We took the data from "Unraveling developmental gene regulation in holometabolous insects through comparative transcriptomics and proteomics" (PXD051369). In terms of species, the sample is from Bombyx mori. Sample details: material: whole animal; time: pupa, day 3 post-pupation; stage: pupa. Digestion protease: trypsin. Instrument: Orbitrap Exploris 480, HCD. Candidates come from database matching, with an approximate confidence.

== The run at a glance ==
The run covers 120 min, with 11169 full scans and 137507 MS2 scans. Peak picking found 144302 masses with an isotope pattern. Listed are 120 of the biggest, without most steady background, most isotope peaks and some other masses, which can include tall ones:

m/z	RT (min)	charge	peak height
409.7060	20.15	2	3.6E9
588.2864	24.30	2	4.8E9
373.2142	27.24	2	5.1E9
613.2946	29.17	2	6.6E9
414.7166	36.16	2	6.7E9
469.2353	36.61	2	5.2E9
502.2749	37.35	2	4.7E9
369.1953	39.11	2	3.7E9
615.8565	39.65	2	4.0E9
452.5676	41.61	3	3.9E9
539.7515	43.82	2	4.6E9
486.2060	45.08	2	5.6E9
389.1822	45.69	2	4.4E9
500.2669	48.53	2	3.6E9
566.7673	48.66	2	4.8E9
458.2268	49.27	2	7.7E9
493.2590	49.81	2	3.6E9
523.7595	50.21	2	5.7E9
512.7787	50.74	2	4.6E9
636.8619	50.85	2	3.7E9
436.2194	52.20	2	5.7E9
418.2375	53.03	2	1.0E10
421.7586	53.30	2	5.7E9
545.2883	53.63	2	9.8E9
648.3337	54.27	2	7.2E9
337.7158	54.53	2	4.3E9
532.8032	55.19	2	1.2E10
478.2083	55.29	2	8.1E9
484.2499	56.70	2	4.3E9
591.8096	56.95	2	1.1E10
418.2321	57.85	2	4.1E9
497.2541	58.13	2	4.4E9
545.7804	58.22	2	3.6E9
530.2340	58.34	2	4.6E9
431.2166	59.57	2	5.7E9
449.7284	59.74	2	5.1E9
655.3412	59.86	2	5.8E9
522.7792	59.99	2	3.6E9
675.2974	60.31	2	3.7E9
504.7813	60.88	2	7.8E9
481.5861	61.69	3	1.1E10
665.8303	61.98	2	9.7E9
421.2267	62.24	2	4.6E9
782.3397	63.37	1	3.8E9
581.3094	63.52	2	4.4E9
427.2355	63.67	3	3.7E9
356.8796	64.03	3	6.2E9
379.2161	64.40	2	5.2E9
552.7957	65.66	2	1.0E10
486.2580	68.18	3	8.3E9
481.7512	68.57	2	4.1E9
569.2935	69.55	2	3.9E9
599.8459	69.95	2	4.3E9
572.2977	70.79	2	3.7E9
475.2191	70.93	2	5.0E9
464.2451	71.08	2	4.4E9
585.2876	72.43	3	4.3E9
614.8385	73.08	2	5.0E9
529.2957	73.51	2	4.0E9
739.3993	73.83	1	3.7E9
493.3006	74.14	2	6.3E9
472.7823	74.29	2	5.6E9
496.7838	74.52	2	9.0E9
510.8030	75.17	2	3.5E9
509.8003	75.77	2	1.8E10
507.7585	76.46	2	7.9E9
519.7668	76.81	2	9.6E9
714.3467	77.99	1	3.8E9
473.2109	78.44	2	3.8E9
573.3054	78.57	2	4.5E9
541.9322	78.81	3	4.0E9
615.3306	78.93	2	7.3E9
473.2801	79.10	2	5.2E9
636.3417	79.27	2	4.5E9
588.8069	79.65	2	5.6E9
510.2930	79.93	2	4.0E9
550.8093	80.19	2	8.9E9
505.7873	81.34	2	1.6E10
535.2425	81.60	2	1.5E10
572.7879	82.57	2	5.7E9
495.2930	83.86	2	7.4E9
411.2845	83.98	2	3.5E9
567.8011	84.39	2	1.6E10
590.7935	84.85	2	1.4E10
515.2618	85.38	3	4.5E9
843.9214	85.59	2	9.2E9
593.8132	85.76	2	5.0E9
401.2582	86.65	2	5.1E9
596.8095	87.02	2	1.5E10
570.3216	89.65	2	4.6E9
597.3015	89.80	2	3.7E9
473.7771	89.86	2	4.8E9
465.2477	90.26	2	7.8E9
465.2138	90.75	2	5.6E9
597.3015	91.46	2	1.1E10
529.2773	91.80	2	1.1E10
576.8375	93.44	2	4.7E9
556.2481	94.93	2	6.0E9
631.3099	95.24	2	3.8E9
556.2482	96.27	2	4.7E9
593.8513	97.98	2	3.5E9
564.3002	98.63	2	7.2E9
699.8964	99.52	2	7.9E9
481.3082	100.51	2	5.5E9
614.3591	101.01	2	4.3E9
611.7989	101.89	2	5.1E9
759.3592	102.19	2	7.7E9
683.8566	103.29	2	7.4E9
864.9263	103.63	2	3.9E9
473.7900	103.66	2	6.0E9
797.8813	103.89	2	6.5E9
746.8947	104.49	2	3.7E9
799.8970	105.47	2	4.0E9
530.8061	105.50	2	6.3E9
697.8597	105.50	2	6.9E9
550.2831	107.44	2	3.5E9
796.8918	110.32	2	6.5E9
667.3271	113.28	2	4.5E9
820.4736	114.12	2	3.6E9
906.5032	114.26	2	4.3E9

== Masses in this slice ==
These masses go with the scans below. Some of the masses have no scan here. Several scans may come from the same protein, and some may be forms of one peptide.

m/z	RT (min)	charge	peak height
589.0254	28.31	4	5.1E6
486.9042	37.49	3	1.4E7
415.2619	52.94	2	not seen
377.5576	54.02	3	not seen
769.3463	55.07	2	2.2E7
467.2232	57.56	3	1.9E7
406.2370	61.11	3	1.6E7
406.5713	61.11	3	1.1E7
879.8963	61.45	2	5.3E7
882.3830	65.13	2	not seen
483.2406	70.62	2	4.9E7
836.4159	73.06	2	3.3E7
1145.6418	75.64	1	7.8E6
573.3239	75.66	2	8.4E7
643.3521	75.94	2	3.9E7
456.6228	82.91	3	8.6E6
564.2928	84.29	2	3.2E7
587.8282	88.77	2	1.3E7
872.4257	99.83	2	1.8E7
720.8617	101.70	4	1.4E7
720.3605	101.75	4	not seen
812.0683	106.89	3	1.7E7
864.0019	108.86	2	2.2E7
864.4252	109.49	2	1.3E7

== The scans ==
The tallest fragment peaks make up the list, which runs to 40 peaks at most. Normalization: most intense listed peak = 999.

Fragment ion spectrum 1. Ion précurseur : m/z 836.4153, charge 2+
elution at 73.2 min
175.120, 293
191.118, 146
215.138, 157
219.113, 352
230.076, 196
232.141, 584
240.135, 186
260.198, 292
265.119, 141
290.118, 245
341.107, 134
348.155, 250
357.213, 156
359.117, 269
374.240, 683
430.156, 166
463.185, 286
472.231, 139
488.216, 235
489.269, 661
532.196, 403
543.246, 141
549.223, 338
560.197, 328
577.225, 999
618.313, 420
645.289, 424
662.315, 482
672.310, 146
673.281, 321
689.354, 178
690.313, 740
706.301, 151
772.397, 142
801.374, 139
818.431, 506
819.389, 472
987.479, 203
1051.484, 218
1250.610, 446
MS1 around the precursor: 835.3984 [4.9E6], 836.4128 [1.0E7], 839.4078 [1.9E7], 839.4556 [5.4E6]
Fragment annotation:
m/z 1250.610: y10
m/z 265.119: a2
Rank 1: YEKPDIFC[Carbamidomethyl]LQETK as its M+1 isotope, 60%; or NYPQLVHQKDSEGR as its M+1 isotope, 5%
Protein: DNA-(apurinic or apyrimidinic site) endonuclease (101739740, A0A8R1WKP2), if the peptide is right

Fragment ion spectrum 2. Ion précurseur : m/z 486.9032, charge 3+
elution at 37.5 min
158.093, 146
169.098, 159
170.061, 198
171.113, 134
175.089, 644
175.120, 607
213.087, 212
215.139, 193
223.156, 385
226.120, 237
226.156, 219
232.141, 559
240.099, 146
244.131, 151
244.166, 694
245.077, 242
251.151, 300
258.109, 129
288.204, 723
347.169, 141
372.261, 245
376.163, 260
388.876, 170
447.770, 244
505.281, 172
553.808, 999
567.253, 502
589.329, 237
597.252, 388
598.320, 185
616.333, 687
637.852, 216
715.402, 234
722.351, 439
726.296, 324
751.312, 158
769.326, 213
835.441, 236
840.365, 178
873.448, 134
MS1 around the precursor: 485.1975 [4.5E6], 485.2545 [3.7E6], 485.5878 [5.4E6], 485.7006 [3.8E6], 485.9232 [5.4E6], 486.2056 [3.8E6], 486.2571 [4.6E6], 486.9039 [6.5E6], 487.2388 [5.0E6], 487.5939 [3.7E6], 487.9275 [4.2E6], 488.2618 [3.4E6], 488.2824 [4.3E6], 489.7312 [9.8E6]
Fragment annotation:
m/z 244.166: y2 +PK
m/z 372.261: y3 +K
m/z 616.333: y5 +ED
m/z 715.402: y6 +V
m/z 258.109: b2 +QE
m/z 226.156: y2-H2O
m/z 598.320: y5-H2O
m/z 240.099: b2-H2O
m/z 597.252: b5-H2O
m/z 726.296: b6-H2O
Rank 1: QEIEDEVEDKPK, 90%
Protein: DNA-(apurinic or apyrimidinic site) endonuclease (101739740, A0A8R1WKP2)

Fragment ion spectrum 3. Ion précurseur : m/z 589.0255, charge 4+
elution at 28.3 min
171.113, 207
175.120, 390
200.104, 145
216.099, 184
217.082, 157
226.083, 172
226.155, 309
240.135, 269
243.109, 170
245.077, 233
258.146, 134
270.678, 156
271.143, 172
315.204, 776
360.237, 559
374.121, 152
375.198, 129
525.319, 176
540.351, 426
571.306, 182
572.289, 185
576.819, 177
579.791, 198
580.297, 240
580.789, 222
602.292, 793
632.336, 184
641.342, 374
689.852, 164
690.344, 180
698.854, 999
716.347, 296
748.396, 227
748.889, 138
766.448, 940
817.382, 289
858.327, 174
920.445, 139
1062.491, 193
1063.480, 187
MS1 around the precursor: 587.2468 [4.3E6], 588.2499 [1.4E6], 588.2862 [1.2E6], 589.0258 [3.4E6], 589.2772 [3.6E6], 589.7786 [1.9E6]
Fragment annotation:
m/z 315.204: y3 +PAK
m/z 540.351: y5 +PK
m/z 270.678: y5++
m/z 766.448: y7 +PE
m/z 576.819: y10++ +EEK
m/z 641.342: y11++ +E
m/z 698.854: y12++ +D
m/z 748.396: y13++ +V
m/z 920.445: y16++ +DDN
m/z 271.143: b3 +AAQ
m/z 858.327: b8
m/z 632.336: y11-H2O++
m/z 689.852: y12-H2O++
m/z 690.344: y12-NH3++
m/z 200.104: int. AQ
m/z 217.082: int. ED-CO
m/z 226.155: int. KP
m/z 243.109: int. QN
m/z 245.077: int. ED
m/z 374.121: int. DEE
Rank 1: AAQNEDDNVDEEEKPEPKPAK, 90%
Protein: DNA-(apurinic or apyrimidinic site) endonuclease (101739740, A0A8R1WKP2)
Probably co-isolated: LGSTTNPSNER/2 at m/z 588.28, with b2 171.113, y1 175.120, b3 258.146, y5 602.292, y7 817.382, y10 1062.491

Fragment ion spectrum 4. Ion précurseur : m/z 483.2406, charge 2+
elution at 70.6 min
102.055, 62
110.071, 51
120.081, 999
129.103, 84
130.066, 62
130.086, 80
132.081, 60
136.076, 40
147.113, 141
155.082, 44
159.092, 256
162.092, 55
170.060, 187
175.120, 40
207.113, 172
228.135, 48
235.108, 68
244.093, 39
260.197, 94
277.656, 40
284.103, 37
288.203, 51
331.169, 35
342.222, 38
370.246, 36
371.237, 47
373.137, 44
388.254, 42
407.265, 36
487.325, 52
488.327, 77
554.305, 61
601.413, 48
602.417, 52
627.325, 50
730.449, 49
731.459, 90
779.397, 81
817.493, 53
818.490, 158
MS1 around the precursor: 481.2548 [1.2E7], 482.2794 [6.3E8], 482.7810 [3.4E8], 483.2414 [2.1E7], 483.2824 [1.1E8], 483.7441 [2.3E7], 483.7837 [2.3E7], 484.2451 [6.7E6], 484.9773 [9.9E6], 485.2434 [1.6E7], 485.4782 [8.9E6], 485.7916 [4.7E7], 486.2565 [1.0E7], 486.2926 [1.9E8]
Fragment annotation:
m/z 147.113: y1 +K
m/z 260.197: y2 +L
m/z 407.265: y3 +F
m/z 779.397: y6 +NEE
m/z 129.103: y1-H2O
m/z 130.086: y1-NH3
m/z 284.103: b2-NH3
m/z 244.093: int. NE
m/z 373.137: int. NEE
m/z 102.055: imm(E)
m/z 120.081: imm(F)
m/z 159.092: imm(W)
Rank 1: WNEEFLK, 98%
Protein: DNA-(apurinic or apyrimidinic site) endonuclease (101739740, A0A8R1WKP2)

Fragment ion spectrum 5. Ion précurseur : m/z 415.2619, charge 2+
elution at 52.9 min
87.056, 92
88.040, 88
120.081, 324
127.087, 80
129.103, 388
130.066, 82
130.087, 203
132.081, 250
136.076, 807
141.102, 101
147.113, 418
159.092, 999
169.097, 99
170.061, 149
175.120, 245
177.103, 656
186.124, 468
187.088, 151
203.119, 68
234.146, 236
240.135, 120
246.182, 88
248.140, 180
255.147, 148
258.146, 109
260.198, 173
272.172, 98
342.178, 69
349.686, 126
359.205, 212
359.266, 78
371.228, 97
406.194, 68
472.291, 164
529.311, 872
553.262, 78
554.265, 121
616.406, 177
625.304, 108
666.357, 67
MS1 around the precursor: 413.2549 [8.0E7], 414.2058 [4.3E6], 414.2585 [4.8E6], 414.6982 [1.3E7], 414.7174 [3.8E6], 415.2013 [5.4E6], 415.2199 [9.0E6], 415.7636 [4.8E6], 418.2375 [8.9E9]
Fragment annotation:
m/z 147.113: y1 +K
m/z 246.182: y2 +V
m/z 359.266: y3 +L
m/z 616.406: y6 +ASV
m/z 129.103: y1-H2O
m/z 130.087: y1-NH3
m/z 87.056: a1
m/z 186.124: a2
Rank 1: NVASVLVK, 80%
Protein: Apyrase (A0A8R1WP37), if the peptide is right

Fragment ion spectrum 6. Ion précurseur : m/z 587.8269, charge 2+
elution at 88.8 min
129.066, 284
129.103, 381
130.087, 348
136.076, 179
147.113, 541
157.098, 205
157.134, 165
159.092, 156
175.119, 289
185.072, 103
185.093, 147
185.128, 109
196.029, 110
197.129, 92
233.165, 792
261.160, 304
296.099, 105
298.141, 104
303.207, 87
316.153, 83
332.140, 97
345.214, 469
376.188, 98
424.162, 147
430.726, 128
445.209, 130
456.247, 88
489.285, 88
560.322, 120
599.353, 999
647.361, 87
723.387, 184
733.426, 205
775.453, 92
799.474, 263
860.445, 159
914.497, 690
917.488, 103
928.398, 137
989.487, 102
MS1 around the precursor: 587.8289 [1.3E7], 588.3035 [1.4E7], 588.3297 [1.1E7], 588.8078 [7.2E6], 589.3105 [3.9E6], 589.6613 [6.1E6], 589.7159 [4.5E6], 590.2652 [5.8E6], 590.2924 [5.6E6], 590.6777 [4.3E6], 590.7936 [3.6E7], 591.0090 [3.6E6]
Fragment annotation:
m/z 175.119: y1 +R
m/z 599.353: y5
m/z 799.474: y7 +SI
m/z 914.497: y8 +D
m/z 261.160: b2 +FL
m/z 376.188: b3 +D
m/z 445.209: b4-H2O
m/z 233.165: a2
m/z 298.141: int. LDS-H2O
m/z 316.153: int. LDS
Rank 1: FLDSIPVVER, 90%
Protein: Apyrase (A0A8R1WP37)

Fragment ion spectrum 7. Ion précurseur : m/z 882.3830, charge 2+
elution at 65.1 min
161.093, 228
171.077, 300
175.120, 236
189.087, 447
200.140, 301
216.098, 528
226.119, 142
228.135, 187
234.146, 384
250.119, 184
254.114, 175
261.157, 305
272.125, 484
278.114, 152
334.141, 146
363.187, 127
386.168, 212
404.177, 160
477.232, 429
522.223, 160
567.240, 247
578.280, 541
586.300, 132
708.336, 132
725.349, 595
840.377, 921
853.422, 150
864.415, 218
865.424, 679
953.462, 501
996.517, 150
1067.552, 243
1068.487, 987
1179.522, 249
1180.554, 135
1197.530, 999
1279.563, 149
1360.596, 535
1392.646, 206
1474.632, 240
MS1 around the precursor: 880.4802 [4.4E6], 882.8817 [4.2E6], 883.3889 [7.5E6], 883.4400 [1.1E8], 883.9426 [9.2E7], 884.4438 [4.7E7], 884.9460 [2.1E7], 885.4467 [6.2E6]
Fragment annotation:
m/z 234.146: y2 +SK
m/z 363.187: y3 +E
m/z 477.232: y4 +N
m/z 578.280: y5 +T
m/z 725.349: y6 +F
m/z 840.377: y7 +D
m/z 953.462: y8 +I
m/z 1068.487: y9 +D
m/z 1197.530: y10 +E
m/z 1360.596: y11 +Y
m/z 1474.632: y12 +N
m/z 189.087: b2 +ST
m/z 404.177: b4 +TN
m/z 567.240: b5 +Y
m/z 1179.522: y10-H2O
m/z 171.077: b2-H2O
m/z 272.125: b3-H2O
m/z 386.168: b4-H2O
m/z 161.093: a2
m/z 216.098: int. TN
m/z 250.119: int. NY-CO
m/z 278.114: int. NY
Rank 1: STTNYEDIDFTNESK, 99%
Protein: DNA-(apurinic or apyrimidinic site) endonuclease (101739740, A0A8R1WKP2)

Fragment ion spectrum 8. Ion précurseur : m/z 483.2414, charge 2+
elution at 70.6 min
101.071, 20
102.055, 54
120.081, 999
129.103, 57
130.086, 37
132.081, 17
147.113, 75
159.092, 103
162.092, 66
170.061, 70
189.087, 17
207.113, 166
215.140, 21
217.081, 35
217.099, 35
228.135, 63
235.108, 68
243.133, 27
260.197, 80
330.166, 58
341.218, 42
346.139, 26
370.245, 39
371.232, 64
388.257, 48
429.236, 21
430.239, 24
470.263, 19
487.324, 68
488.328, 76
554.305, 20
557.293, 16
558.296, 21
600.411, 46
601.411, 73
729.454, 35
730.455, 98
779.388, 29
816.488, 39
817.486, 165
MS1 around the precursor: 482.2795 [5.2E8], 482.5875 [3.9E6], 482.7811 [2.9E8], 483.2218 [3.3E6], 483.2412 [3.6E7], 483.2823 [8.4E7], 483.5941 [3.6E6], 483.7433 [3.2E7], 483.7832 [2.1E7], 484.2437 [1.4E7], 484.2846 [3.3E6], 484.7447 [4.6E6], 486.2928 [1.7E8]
Same precursor as scan 4 and at about the same time. Recurring here: scan 4's y1, y2 and y6.
Fragment annotation:
m/z 147.113: y1 +K
m/z 260.197: y2 +L
m/z 779.388: y6
m/z 129.103: y1-H2O
m/z 130.086: y1-NH3
m/z 102.055: imm(E)
m/z 120.081: imm(F)
m/z 159.092: imm(W)
Rank 1: WNEEFLK, 95%
Protein: DNA-(apurinic or apyrimidinic site) endonuclease (101739740, A0A8R1WKP2)

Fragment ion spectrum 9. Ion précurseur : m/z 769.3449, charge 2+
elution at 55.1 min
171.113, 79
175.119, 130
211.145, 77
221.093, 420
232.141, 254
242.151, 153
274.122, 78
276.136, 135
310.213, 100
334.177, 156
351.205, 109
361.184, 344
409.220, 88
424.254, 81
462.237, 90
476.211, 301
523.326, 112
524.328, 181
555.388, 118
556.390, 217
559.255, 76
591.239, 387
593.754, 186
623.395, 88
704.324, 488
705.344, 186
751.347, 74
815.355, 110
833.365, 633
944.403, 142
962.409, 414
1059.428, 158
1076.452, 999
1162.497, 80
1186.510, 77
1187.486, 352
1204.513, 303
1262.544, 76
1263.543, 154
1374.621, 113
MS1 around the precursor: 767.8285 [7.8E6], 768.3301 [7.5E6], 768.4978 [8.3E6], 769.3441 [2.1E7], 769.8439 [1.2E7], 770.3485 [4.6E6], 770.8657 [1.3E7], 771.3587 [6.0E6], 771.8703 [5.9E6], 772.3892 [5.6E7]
Fragment annotation:
m/z 175.119: y1 +R
m/z 232.141: y2 +G
m/z 361.184: y3 +E
m/z 476.211: y4 +D
m/z 591.239: y5 +D
m/z 704.324: y6 +L
m/z 833.365: y7 +E
m/z 962.409: y8 +E
m/z 1076.452: y9 +N
m/z 1204.513: y10 +Q
m/z 1374.621: y12 +GL
m/z 221.093: b2 +YG
m/z 334.177: b3 +L
m/z 462.237: b4 +Q
m/z 815.355: y7-H2O
m/z 944.403: y8-H2O
m/z 1059.428: y9-NH3
m/z 1186.510: y10-H2O
m/z 1187.486: y10-NH3
m/z 593.754: y10-H2O++
m/z 559.255: b5-NH3
m/z 171.113: int. GL
m/z 242.151: int. LQ
Rank 1: YGLQNEELDDEGR, 99%
Protein: DNA-(apurinic or apyrimidinic site) endonuclease (101739740, A0A8R1WKP2)

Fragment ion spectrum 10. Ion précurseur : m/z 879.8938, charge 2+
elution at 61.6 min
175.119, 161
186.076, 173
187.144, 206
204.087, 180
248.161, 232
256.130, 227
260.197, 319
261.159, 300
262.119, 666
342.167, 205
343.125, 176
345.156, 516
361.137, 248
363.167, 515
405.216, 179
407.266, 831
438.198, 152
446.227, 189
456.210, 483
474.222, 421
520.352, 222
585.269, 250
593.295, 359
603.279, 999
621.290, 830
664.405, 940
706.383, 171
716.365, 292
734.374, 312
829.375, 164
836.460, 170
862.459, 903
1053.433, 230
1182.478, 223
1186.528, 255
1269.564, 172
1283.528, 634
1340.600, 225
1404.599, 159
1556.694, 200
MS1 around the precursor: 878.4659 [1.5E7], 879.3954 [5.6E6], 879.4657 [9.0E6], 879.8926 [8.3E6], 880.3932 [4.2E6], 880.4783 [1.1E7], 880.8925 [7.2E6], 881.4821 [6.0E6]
Fragment annotation:
m/z 248.161: y2 +KT
m/z 1053.433: y8
m/z 1182.478: y9 +E
m/z 1283.528: y10 +T
m/z 262.119: b2 +FN
m/z 363.167: b3 +T
m/z 438.198: y7-H2O++
m/z 345.156: b3-H2O
Rank 1: FNTITEC[Carbamidomethyl]ENEC[Carbamidomethyl]LKT, 90%
Protein: BPTI/Kunitz inhibitor domain-containing protein (A0A8R2HTD2)

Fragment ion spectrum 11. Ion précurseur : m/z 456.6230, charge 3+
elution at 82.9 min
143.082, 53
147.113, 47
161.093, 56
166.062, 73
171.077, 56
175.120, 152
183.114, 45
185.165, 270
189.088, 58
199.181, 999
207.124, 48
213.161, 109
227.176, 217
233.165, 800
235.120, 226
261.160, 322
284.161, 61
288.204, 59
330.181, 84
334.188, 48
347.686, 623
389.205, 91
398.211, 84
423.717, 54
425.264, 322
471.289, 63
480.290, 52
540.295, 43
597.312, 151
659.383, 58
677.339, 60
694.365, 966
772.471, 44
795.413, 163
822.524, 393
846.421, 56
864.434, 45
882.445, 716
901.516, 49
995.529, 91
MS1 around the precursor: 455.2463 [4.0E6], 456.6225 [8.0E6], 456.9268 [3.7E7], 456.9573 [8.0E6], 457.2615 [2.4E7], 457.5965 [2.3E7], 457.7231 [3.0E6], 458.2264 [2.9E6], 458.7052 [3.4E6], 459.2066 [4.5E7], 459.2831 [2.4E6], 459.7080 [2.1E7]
Fragment annotation:
m/z 175.120: y1 +R
m/z 288.204: y2 +L
m/z 822.524: y8
m/z 480.290: y9++ +H
m/z 213.161: b2 +VI
m/z 185.165: a2
Rank 1: VIVPHPALGVPLR, 90%
Protein: Lipase domain-containing protein (A0A8R2HR44)
Probably co-isolated: LIFLSTPGDHLR/3 at m/z 456.93, with b2 227.176, y3 425.264, y5 597.312, y6 694.365, y7 795.413, y8 882.445, y9 995.529

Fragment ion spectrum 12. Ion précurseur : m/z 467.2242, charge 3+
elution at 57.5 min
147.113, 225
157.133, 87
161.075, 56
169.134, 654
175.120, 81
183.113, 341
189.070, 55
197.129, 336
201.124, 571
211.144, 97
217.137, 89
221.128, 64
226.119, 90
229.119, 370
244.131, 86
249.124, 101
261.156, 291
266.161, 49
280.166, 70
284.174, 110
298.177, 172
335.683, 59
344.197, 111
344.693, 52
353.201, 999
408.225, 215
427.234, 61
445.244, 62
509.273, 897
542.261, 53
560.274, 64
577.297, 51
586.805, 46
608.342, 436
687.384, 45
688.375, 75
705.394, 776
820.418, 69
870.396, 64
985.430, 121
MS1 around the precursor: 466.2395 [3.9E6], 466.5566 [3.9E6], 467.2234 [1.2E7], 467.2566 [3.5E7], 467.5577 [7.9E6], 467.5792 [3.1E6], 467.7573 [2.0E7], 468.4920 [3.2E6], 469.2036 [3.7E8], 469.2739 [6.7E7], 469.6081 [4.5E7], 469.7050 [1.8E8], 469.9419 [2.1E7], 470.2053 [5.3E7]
Fragment annotation:
m/z 147.113: y1 +K
m/z 284.174: y2 +H
m/z 870.396: y7
m/z 985.430: y8 +D
m/z 266.161: y2-H2O
Rank 1: LGMIDNDELDHK, 90%
Protein: 1-Cys peroxiredoxin (Prx, A8D0B7)

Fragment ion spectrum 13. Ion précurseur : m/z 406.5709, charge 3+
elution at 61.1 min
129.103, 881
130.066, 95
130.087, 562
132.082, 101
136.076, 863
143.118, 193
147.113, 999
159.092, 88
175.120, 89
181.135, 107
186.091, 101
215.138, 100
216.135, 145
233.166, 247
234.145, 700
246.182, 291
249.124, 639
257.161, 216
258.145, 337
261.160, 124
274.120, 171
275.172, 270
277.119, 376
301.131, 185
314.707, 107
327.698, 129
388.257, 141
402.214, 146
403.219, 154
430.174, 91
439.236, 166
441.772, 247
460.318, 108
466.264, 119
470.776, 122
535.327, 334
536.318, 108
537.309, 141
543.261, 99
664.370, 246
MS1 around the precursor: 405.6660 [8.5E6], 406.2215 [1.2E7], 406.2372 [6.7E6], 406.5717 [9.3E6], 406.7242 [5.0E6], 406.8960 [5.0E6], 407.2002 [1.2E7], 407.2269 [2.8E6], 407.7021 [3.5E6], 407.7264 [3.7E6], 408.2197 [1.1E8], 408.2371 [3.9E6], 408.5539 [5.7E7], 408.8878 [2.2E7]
Fragment annotation:
m/z 147.113: y1 +K
m/z 246.182: y2 +V
m/z 460.318: y4 +TL
m/z 470.776: y8++
m/z 543.261: b4
m/z 129.103: y1-H2O
m/z 130.087: y1-NH3
m/z 430.174: int. YHE
m/z 136.076: imm(Y)
Rank 1: LYHEITTLVK as its M+1 isotope, 99%
Protein: Apyrase (A0A8R1WP37)

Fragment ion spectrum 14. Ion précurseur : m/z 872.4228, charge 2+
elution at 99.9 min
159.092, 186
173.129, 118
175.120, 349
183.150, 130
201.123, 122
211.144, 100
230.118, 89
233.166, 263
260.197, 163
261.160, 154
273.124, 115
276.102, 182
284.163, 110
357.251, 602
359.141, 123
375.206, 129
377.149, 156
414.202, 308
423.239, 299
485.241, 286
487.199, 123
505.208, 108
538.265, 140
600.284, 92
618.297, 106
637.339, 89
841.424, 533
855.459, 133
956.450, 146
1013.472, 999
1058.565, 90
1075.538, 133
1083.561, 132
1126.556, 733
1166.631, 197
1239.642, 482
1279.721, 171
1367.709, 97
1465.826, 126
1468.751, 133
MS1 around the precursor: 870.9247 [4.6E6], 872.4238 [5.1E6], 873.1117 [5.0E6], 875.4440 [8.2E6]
Fragment annotation:
m/z 175.120: y1 +R
m/z 423.239: y3 +TF
m/z 538.265: y4 +D
m/z 637.339: y5 +V
m/z 841.424: y7 +GF
m/z 956.450: y8 +D
m/z 1013.472: y9 +G
m/z 1126.556: y10 +L
m/z 1239.642: y11 +L
m/z 1367.709: y12 +Q
m/z 1468.751: y13 +T
m/z 276.102: b3 +AGM[Oxidation]
m/z 377.149: b4 +T
m/z 505.208: b5 +Q
m/z 618.297: b6 +L
m/z 359.141: b4-H2O
m/z 487.199: b5-H2O
m/z 600.284: b6-H2O
Rank 1: AGM[Oxidation]TQLLGDGFVDTFR, 99%
Protein: DNA-(apurinic or apyrimidinic site) endonuclease (101739740, A0A8R1WKP2)

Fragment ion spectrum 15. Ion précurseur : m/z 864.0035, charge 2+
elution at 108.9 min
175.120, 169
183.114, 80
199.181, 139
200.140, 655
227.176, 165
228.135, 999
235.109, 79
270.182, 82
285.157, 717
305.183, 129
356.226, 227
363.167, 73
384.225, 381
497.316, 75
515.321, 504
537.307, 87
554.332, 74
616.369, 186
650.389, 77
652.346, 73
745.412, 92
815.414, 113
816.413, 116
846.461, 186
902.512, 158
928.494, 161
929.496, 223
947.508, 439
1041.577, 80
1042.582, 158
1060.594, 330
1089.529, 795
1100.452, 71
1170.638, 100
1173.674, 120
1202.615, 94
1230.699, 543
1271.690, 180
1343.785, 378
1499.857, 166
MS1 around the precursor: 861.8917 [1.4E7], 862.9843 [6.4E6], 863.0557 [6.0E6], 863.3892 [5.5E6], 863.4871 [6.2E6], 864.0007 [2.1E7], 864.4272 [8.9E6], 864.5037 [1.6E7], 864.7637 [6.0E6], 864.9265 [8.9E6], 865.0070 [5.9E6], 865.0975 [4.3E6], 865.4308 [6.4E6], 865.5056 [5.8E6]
Fragment annotation:
m/z 305.183: y3 +ASK
m/z 515.321: y5 +PI
m/z 616.369: y6 +T
m/z 745.412: y7 +E
m/z 846.461: y8 +T
m/z 947.508: y9 +T
m/z 1060.594: y10 +I
m/z 1173.674: y11 +L
m/z 1230.699: y12 +G
m/z 1343.785: y13 +I
m/z 228.135: b2 +NI
m/z 285.157: b3 +G
m/z 384.225: b4 +V
m/z 497.316: b5 +I
m/z 554.332: b6 +G
m/z 929.496: y9-H2O
m/z 1042.582: y10-H2O
m/z 537.307: b6-NH3
m/z 650.389: b7-NH3
m/z 200.140: a2
m/z 199.181: int. LI-CO
m/z 227.176: int. LI
m/z 270.182: int. IGV
Rank 1: NIGVIGLITTETPIASK, 99%
Protein: Apyrase (A0A8R1WP37)

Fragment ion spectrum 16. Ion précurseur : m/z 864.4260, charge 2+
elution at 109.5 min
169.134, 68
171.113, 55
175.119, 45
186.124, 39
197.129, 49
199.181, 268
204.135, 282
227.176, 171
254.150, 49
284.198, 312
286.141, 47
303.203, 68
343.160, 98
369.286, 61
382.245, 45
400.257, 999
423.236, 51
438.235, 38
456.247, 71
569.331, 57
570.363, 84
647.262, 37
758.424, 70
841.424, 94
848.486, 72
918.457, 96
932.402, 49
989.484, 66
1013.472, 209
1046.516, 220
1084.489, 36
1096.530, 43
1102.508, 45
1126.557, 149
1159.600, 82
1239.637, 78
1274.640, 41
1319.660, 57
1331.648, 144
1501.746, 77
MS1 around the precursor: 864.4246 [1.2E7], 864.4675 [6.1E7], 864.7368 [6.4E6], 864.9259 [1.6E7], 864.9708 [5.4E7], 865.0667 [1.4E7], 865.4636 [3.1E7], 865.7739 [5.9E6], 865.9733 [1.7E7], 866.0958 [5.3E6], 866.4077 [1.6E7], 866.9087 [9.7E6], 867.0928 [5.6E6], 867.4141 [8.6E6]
Relative to scan 14, the neutral mass is about 15.99 Da lighter. The peaks in common include that scan's y1, y3, y7, y9, y10 and y11.
Fragment annotation:
m/z 175.119: y1 +R
m/z 423.236: y3 +TF
m/z 841.424: y7
m/z 1013.472: y9 +GD
m/z 1126.557: y10 +L
m/z 1239.637: y11 +L
Rank 1: AGMTQLLGDGFVDTFR, 90%
Protein: DNA-(apurinic or apyrimidinic site) endonuclease (101739740, A0A8R1WKP2)
Probably co-isolated: ILGLGDLGAC[Carbamidomethyl]GMGIPVGK/2 at m/z 864.47, with y2 204.135, b2 227.176, b3 284.198, y3 303.203, y4 400.257, b6 569.331, y6 570.363, y8 758.424, y9 918.457, y11 1046.516, y12 1159.600, y14 1331.648, y16 1501.746

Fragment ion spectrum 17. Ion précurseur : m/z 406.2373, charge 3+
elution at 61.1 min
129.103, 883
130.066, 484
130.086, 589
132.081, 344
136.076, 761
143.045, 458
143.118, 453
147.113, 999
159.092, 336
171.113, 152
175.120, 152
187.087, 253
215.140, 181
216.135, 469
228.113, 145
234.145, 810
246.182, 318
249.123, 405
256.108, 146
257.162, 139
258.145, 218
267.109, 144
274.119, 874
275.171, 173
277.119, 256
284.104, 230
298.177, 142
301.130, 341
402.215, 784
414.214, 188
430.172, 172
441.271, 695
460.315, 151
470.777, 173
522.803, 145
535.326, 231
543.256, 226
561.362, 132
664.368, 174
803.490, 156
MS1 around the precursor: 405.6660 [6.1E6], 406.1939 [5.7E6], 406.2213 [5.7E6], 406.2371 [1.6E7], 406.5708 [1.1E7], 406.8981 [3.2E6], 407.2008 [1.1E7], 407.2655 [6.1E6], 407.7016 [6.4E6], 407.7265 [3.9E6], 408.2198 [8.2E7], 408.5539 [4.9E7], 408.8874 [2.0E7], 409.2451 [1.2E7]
Fragment annotation:
m/z 147.113: y1 +K
m/z 246.182: y2 +V
m/z 460.315: y4 +TL
m/z 561.362: y5 +T
m/z 803.490: y7 +EI
m/z 470.777: y8++ +H
m/z 414.214: b3 +LYH
m/z 543.256: b4 +E
m/z 129.103: y1-H2O
m/z 130.086: y1-NH3
m/z 430.172: int. YHE
m/z 136.076: imm(Y)
Rank 1: LYHEITTLVK, 99%
Protein: Apyrase (A0A8R1WP37)

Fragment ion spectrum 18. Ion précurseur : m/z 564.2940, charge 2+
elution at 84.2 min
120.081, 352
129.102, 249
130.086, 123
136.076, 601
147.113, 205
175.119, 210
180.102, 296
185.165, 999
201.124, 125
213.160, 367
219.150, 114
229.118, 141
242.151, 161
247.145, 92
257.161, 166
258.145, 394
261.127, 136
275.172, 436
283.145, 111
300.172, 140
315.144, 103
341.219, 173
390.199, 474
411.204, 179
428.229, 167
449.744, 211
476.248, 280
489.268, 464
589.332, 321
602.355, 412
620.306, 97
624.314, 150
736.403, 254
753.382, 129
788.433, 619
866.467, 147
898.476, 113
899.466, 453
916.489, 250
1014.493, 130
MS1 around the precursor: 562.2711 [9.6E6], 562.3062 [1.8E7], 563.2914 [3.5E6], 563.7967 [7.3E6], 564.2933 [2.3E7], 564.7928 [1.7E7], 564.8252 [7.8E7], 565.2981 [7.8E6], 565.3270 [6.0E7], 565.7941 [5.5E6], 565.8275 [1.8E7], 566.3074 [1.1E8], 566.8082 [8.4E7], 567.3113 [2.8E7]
Fragment annotation:
m/z 175.119: y1 +R
m/z 476.248: y4 +VSD
m/z 589.332: y5 +I
m/z 736.403: y6 +F
m/z 899.466: y7 +Y
m/z 1014.493: y8 +D
m/z 229.118: b2 +LD
m/z 201.124: a2
m/z 120.081: imm(F)
m/z 136.076: imm(Y)
Rank 1: LDYFIVSDR, 90%
Protein: DNA-(apurinic or apyrimidinic site) endonuclease (101739740, A0A8R1WKP2)

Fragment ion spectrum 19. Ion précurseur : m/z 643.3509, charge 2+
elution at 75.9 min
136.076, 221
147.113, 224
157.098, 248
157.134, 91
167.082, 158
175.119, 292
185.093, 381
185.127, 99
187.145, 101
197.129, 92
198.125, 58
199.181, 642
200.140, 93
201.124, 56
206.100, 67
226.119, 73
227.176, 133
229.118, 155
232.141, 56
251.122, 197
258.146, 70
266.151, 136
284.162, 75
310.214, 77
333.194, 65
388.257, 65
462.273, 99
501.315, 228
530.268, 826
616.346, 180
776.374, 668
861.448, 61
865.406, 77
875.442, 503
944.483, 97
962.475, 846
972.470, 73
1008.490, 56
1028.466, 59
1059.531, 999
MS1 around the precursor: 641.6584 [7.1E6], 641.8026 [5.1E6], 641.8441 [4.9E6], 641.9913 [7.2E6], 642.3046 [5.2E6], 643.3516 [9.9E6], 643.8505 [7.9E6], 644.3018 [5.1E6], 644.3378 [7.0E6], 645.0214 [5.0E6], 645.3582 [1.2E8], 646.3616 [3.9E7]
Fragment annotation:
m/z 175.119: y1 +R
m/z 501.315: y4 +NVI
m/z 616.346: y5 +D
m/z 776.374: y6 +C[Carbamidomethyl]
m/z 875.442: y7 +V
m/z 962.475: y8 +S
m/z 1059.531: y9 +P
m/z 530.268: y9++
m/z 227.176: b2 +LI
m/z 199.181: a2
m/z 157.098: int. PS-CO
m/z 167.082: int. PS-H2O
m/z 185.093: int. PS
m/z 266.151: int. PSV-H2O
m/z 284.162: int. PSV
Rank 1: LIPSVC[Carbamidomethyl]DNVIR, 99%
Protein: DNA-(apurinic or apyrimidinic site) endonuclease (101739740, A0A8R1WKP2)

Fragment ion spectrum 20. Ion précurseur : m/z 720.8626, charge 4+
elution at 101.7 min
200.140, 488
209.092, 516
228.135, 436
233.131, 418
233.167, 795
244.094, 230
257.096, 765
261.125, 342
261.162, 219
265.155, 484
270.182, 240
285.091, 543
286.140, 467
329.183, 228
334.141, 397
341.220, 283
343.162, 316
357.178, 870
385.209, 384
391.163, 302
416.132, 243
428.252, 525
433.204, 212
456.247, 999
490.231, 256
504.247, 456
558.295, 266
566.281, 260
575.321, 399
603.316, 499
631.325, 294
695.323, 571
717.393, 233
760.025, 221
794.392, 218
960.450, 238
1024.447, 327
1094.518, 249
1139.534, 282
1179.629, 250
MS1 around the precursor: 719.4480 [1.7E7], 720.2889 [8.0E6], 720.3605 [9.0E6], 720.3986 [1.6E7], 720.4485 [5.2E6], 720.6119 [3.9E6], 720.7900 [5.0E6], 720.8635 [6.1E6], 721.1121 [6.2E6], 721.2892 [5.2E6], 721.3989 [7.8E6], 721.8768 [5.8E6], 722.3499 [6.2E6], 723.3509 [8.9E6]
Fragment annotation:
m/z 717.393: y7
m/z 1094.518: y10 +FDD
m/z 1139.534: y21++
m/z 760.025: y21+++
m/z 261.162: b2 +FI
m/z 233.167: a2
Rank 1: FINLLPNDVHAIGNHEFDDGVADLSR as its M+2 isotope, 35%
Protein: Apyrase (A0A8R1WP37), if the peptide is right

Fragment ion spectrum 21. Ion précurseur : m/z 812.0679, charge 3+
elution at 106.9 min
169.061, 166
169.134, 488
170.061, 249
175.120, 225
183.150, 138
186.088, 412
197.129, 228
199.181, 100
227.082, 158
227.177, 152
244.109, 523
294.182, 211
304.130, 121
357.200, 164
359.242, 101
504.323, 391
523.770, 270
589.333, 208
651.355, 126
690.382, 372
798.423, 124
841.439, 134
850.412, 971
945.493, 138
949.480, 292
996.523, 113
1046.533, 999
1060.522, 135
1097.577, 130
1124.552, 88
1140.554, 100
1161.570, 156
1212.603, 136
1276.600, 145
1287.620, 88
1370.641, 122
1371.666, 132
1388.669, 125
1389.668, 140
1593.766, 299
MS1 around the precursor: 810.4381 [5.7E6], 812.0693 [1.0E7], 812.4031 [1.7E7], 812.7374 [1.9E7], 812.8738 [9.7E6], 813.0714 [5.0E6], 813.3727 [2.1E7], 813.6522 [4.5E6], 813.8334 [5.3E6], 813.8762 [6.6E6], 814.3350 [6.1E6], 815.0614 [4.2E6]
Fragment annotation:
m/z 175.120: y1 +R
m/z 359.242: y3 +LA
m/z 589.333: y5 +TE
m/z 690.382: y6 +T
m/z 850.412: y7 +C[Carbamidomethyl]
m/z 949.480: y8 +V
m/z 1046.533: y9 +P
m/z 523.770: y9++
m/z 1593.766: y14
m/z 1124.552: y20++
m/z 244.109: b2 +WG
m/z 841.439: b7
m/z 1140.554: b10 +PSD
m/z 1287.620: b11 +F
m/z 1388.669: b12 +T
m/z 169.134: int. PV-CO
m/z 197.129: int. PV
m/z 199.181: int. IL-CO
m/z 227.177: int. IL
m/z 1389.668: b12 M+1
Rank 1: WGILFSHPSDFTPVC[Carbamidomethyl]TTELAR, 99%
Protein: 1-Cys peroxiredoxin (Prx, A8D0B7)

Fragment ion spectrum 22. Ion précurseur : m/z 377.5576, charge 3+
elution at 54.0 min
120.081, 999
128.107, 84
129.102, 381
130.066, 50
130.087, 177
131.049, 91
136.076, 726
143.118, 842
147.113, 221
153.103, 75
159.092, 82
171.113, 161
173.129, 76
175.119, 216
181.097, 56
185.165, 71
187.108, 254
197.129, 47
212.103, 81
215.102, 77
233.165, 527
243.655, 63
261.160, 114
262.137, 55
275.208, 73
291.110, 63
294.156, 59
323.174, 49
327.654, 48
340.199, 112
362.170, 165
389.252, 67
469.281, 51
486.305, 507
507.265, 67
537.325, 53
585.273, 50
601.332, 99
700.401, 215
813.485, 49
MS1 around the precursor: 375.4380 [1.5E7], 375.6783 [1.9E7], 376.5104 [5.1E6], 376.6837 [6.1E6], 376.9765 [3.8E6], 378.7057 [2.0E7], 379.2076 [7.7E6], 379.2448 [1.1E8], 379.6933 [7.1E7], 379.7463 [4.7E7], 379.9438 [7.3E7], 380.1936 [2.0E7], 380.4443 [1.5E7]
Fragment annotation:
m/z 147.113: y1 +K
m/z 275.208: y2 +K
m/z 389.252: y3 +N
m/z 486.305: y4 +P
m/z 243.655: y4++
m/z 601.332: y5 +D
m/z 700.401: y6 +V
m/z 813.485: y7 +I
m/z 171.113: b2 +AV
m/z 129.102: y1-H2O
m/z 130.087: y1-NH3
m/z 469.281: y4-NH3
m/z 153.103: b2-H2O
m/z 143.118: a2
m/z 187.108: int. VD-CO
m/z 212.103: int. PN
m/z 215.102: int. VD
m/z 233.165: int. FI-CO
m/z 261.160: int. FI
m/z 340.199: int. PNK
m/z 120.081: imm(F)
Rank 1: AVFIVDPNKK, 99%
Protein: 1-Cys peroxiredoxin (Prx, A8D0B7)

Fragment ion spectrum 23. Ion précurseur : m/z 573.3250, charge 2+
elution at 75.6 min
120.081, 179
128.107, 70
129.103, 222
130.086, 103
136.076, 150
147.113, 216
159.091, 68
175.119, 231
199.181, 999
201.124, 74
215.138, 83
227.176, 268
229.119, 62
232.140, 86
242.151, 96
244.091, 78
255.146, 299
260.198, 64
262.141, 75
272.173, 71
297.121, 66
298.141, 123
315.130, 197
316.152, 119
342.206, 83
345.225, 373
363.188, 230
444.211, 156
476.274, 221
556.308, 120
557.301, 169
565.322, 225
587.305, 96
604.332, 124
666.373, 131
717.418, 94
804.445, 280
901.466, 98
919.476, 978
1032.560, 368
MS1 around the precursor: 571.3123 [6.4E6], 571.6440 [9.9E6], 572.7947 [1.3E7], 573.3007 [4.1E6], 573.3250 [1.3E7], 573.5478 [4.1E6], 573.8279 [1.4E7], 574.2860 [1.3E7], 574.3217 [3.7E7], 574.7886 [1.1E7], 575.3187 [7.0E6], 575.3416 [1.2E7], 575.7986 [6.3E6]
Fragment annotation:
m/z 147.113: y1 +K
m/z 262.141: y2 +D
m/z 363.188: y3 +T
m/z 476.274: y4 +L
m/z 604.332: y5 +Q
m/z 717.418: y6 +L
m/z 804.445: y7 +S
m/z 919.476: y8 +D
m/z 1032.560: y9 +L
m/z 227.176: b2 +IL
m/z 342.206: b3 +D
m/z 129.103: y1-H2O
m/z 130.086: y1-NH3
m/z 587.305: y5-NH3
m/z 901.466: y8-H2O
m/z 199.181: a2
m/z 201.124: int. SL
m/z 215.138: int. LT
m/z 229.119: int. LD
m/z 242.151: int. LQ
m/z 298.141: int. LDS-H2O
m/z 316.152: int. LDS
m/z 444.211: int. DSLQ
Rank 1: ILDSLQLTDK, 99%
Protein: 1-Cys peroxiredoxin (Prx, A8D0B7)

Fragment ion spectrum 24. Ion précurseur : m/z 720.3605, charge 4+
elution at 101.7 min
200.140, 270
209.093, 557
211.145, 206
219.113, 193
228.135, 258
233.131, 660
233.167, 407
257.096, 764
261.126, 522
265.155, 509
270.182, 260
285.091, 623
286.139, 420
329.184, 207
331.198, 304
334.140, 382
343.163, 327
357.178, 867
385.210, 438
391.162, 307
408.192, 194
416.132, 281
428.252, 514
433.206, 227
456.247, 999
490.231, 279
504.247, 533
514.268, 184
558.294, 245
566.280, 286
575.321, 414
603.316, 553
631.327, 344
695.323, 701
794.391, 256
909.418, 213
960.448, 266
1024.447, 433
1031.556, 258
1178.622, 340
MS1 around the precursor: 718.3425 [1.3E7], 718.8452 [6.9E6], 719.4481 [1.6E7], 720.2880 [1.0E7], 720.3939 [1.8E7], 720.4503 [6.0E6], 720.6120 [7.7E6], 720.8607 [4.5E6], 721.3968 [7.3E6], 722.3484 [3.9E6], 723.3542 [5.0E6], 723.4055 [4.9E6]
Fragment annotation: no assignments
Rank 1: no reliable match

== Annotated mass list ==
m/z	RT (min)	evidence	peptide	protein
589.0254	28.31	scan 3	AAQNEDDNVDEEEKPEPKPAK	DNA-(apurinic or apyrimidinic site) endonuclease (A0A8R1WKP2)
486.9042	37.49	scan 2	QEIEDEVEDKPK	DNA-(apurinic or apyrimidinic site) endonuclease (A0A8R1WKP2)
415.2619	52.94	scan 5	NVASVLVK (uncertain)	Apyrase (A0A8R1WP37), if the peptide is right
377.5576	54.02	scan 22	AVFIVDPNKK	Prx
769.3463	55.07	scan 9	YGLQNEELDDEGR	DNA-(apurinic or apyrimidinic site) endonuclease (A0A8R1WKP2)
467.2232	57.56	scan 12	LGMIDNDELDHK	Prx
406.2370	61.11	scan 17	LYHEITTLVK	Apyrase (A0A8R1WP37)
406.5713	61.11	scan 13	LYHEITTLVK as its M+1 isotope	Apyrase (A0A8R1WP37)
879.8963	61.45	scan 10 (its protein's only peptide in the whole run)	FNTITEC[Carbamidomethyl]ENEC[Carbamidomethyl]LKT	BPTI/Kunitz inhibitor domain-containing protein (A0A8R2HTD2) (rests on one peptide)
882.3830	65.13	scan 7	STTNYEDIDFTNESK	DNA-(apurinic or apyrimidinic site) endonuclease (A0A8R1WKP2)
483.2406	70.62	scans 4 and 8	WNEEFLK	DNA-(apurinic or apyrimidinic site) endonuclease (A0A8R1WKP2)
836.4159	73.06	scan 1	YEKPDIFC[Carbamidomethyl]LQETK as its M+1 isotope (uncertain)	DNA-(apurinic or apyrimidinic site) endonuclease (A0A8R1WKP2), if the peptide is right
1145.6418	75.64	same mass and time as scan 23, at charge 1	ILDSLQLTDK	Prx
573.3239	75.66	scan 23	ILDSLQLTDK	Prx
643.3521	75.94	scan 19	LIPSVC[Carbamidomethyl]DNVIR	DNA-(apurinic or apyrimidinic site) endonuclease (A0A8R1WKP2)
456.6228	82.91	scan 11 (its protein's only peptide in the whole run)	VIVPHPALGVPLR	Lipase domain-containing protein (A0A8R2HR44) (rests on one peptide)
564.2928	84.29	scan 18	LDYFIVSDR	DNA-(apurinic or apyrimidinic site) endonuclease (A0A8R1WKP2)
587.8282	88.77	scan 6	FLDSIPVVER	Apyrase (A0A8R1WP37)
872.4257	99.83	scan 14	AGM[Oxidation]TQLLGDGFVDTFR	DNA-(apurinic or apyrimidinic site) endonuclease (A0A8R1WKP2)
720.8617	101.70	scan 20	FINLLPNDVHAIGNHEFDDGVADLSR as its M+2 isotope (only a guess)	Apyrase (A0A8R1WP37), if the peptide is right
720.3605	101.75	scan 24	no label	-
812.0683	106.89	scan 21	WGILFSHPSDFTPVC[Carbamidomethyl]TTELAR	Prx
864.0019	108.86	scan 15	NIGVIGLITTETPIASK	Apyrase (A0A8R1WP37)
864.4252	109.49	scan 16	AGMTQLLGDGFVDTFR	DNA-(apurinic or apyrimidinic site) endonuclease (A0A8R1WKP2)

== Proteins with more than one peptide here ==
- Scans 2, 3, 4, 7, 8, 9, 14, 16, 18 and 19: 8 peptides of DNA-(apurinic or apyrimidinic site) endonuclease (101739740, A0A8R1WKP2). These scans cover residues 159-170, 276-296, 348-362, 451-463, 495-501, 545-560 and 588-607 of its 632 residues. Scan 1 may belong here too.
- Scans 6, 13, 15 and 17: 3 peptides of Apyrase (A0A8R1WP37). These scans cover residues 61-70, 164-180 and 186-195 of its 539 residues. Scans 5 and 20 may belong here too.
- Scans 12, 21, 22 and 23: 4 peptides of 1-Cys peroxiredoxin (Prx, A8D0B7). These scans cover residues 30-50, 111-122, 130-139 and 160-169 of its 223 residues.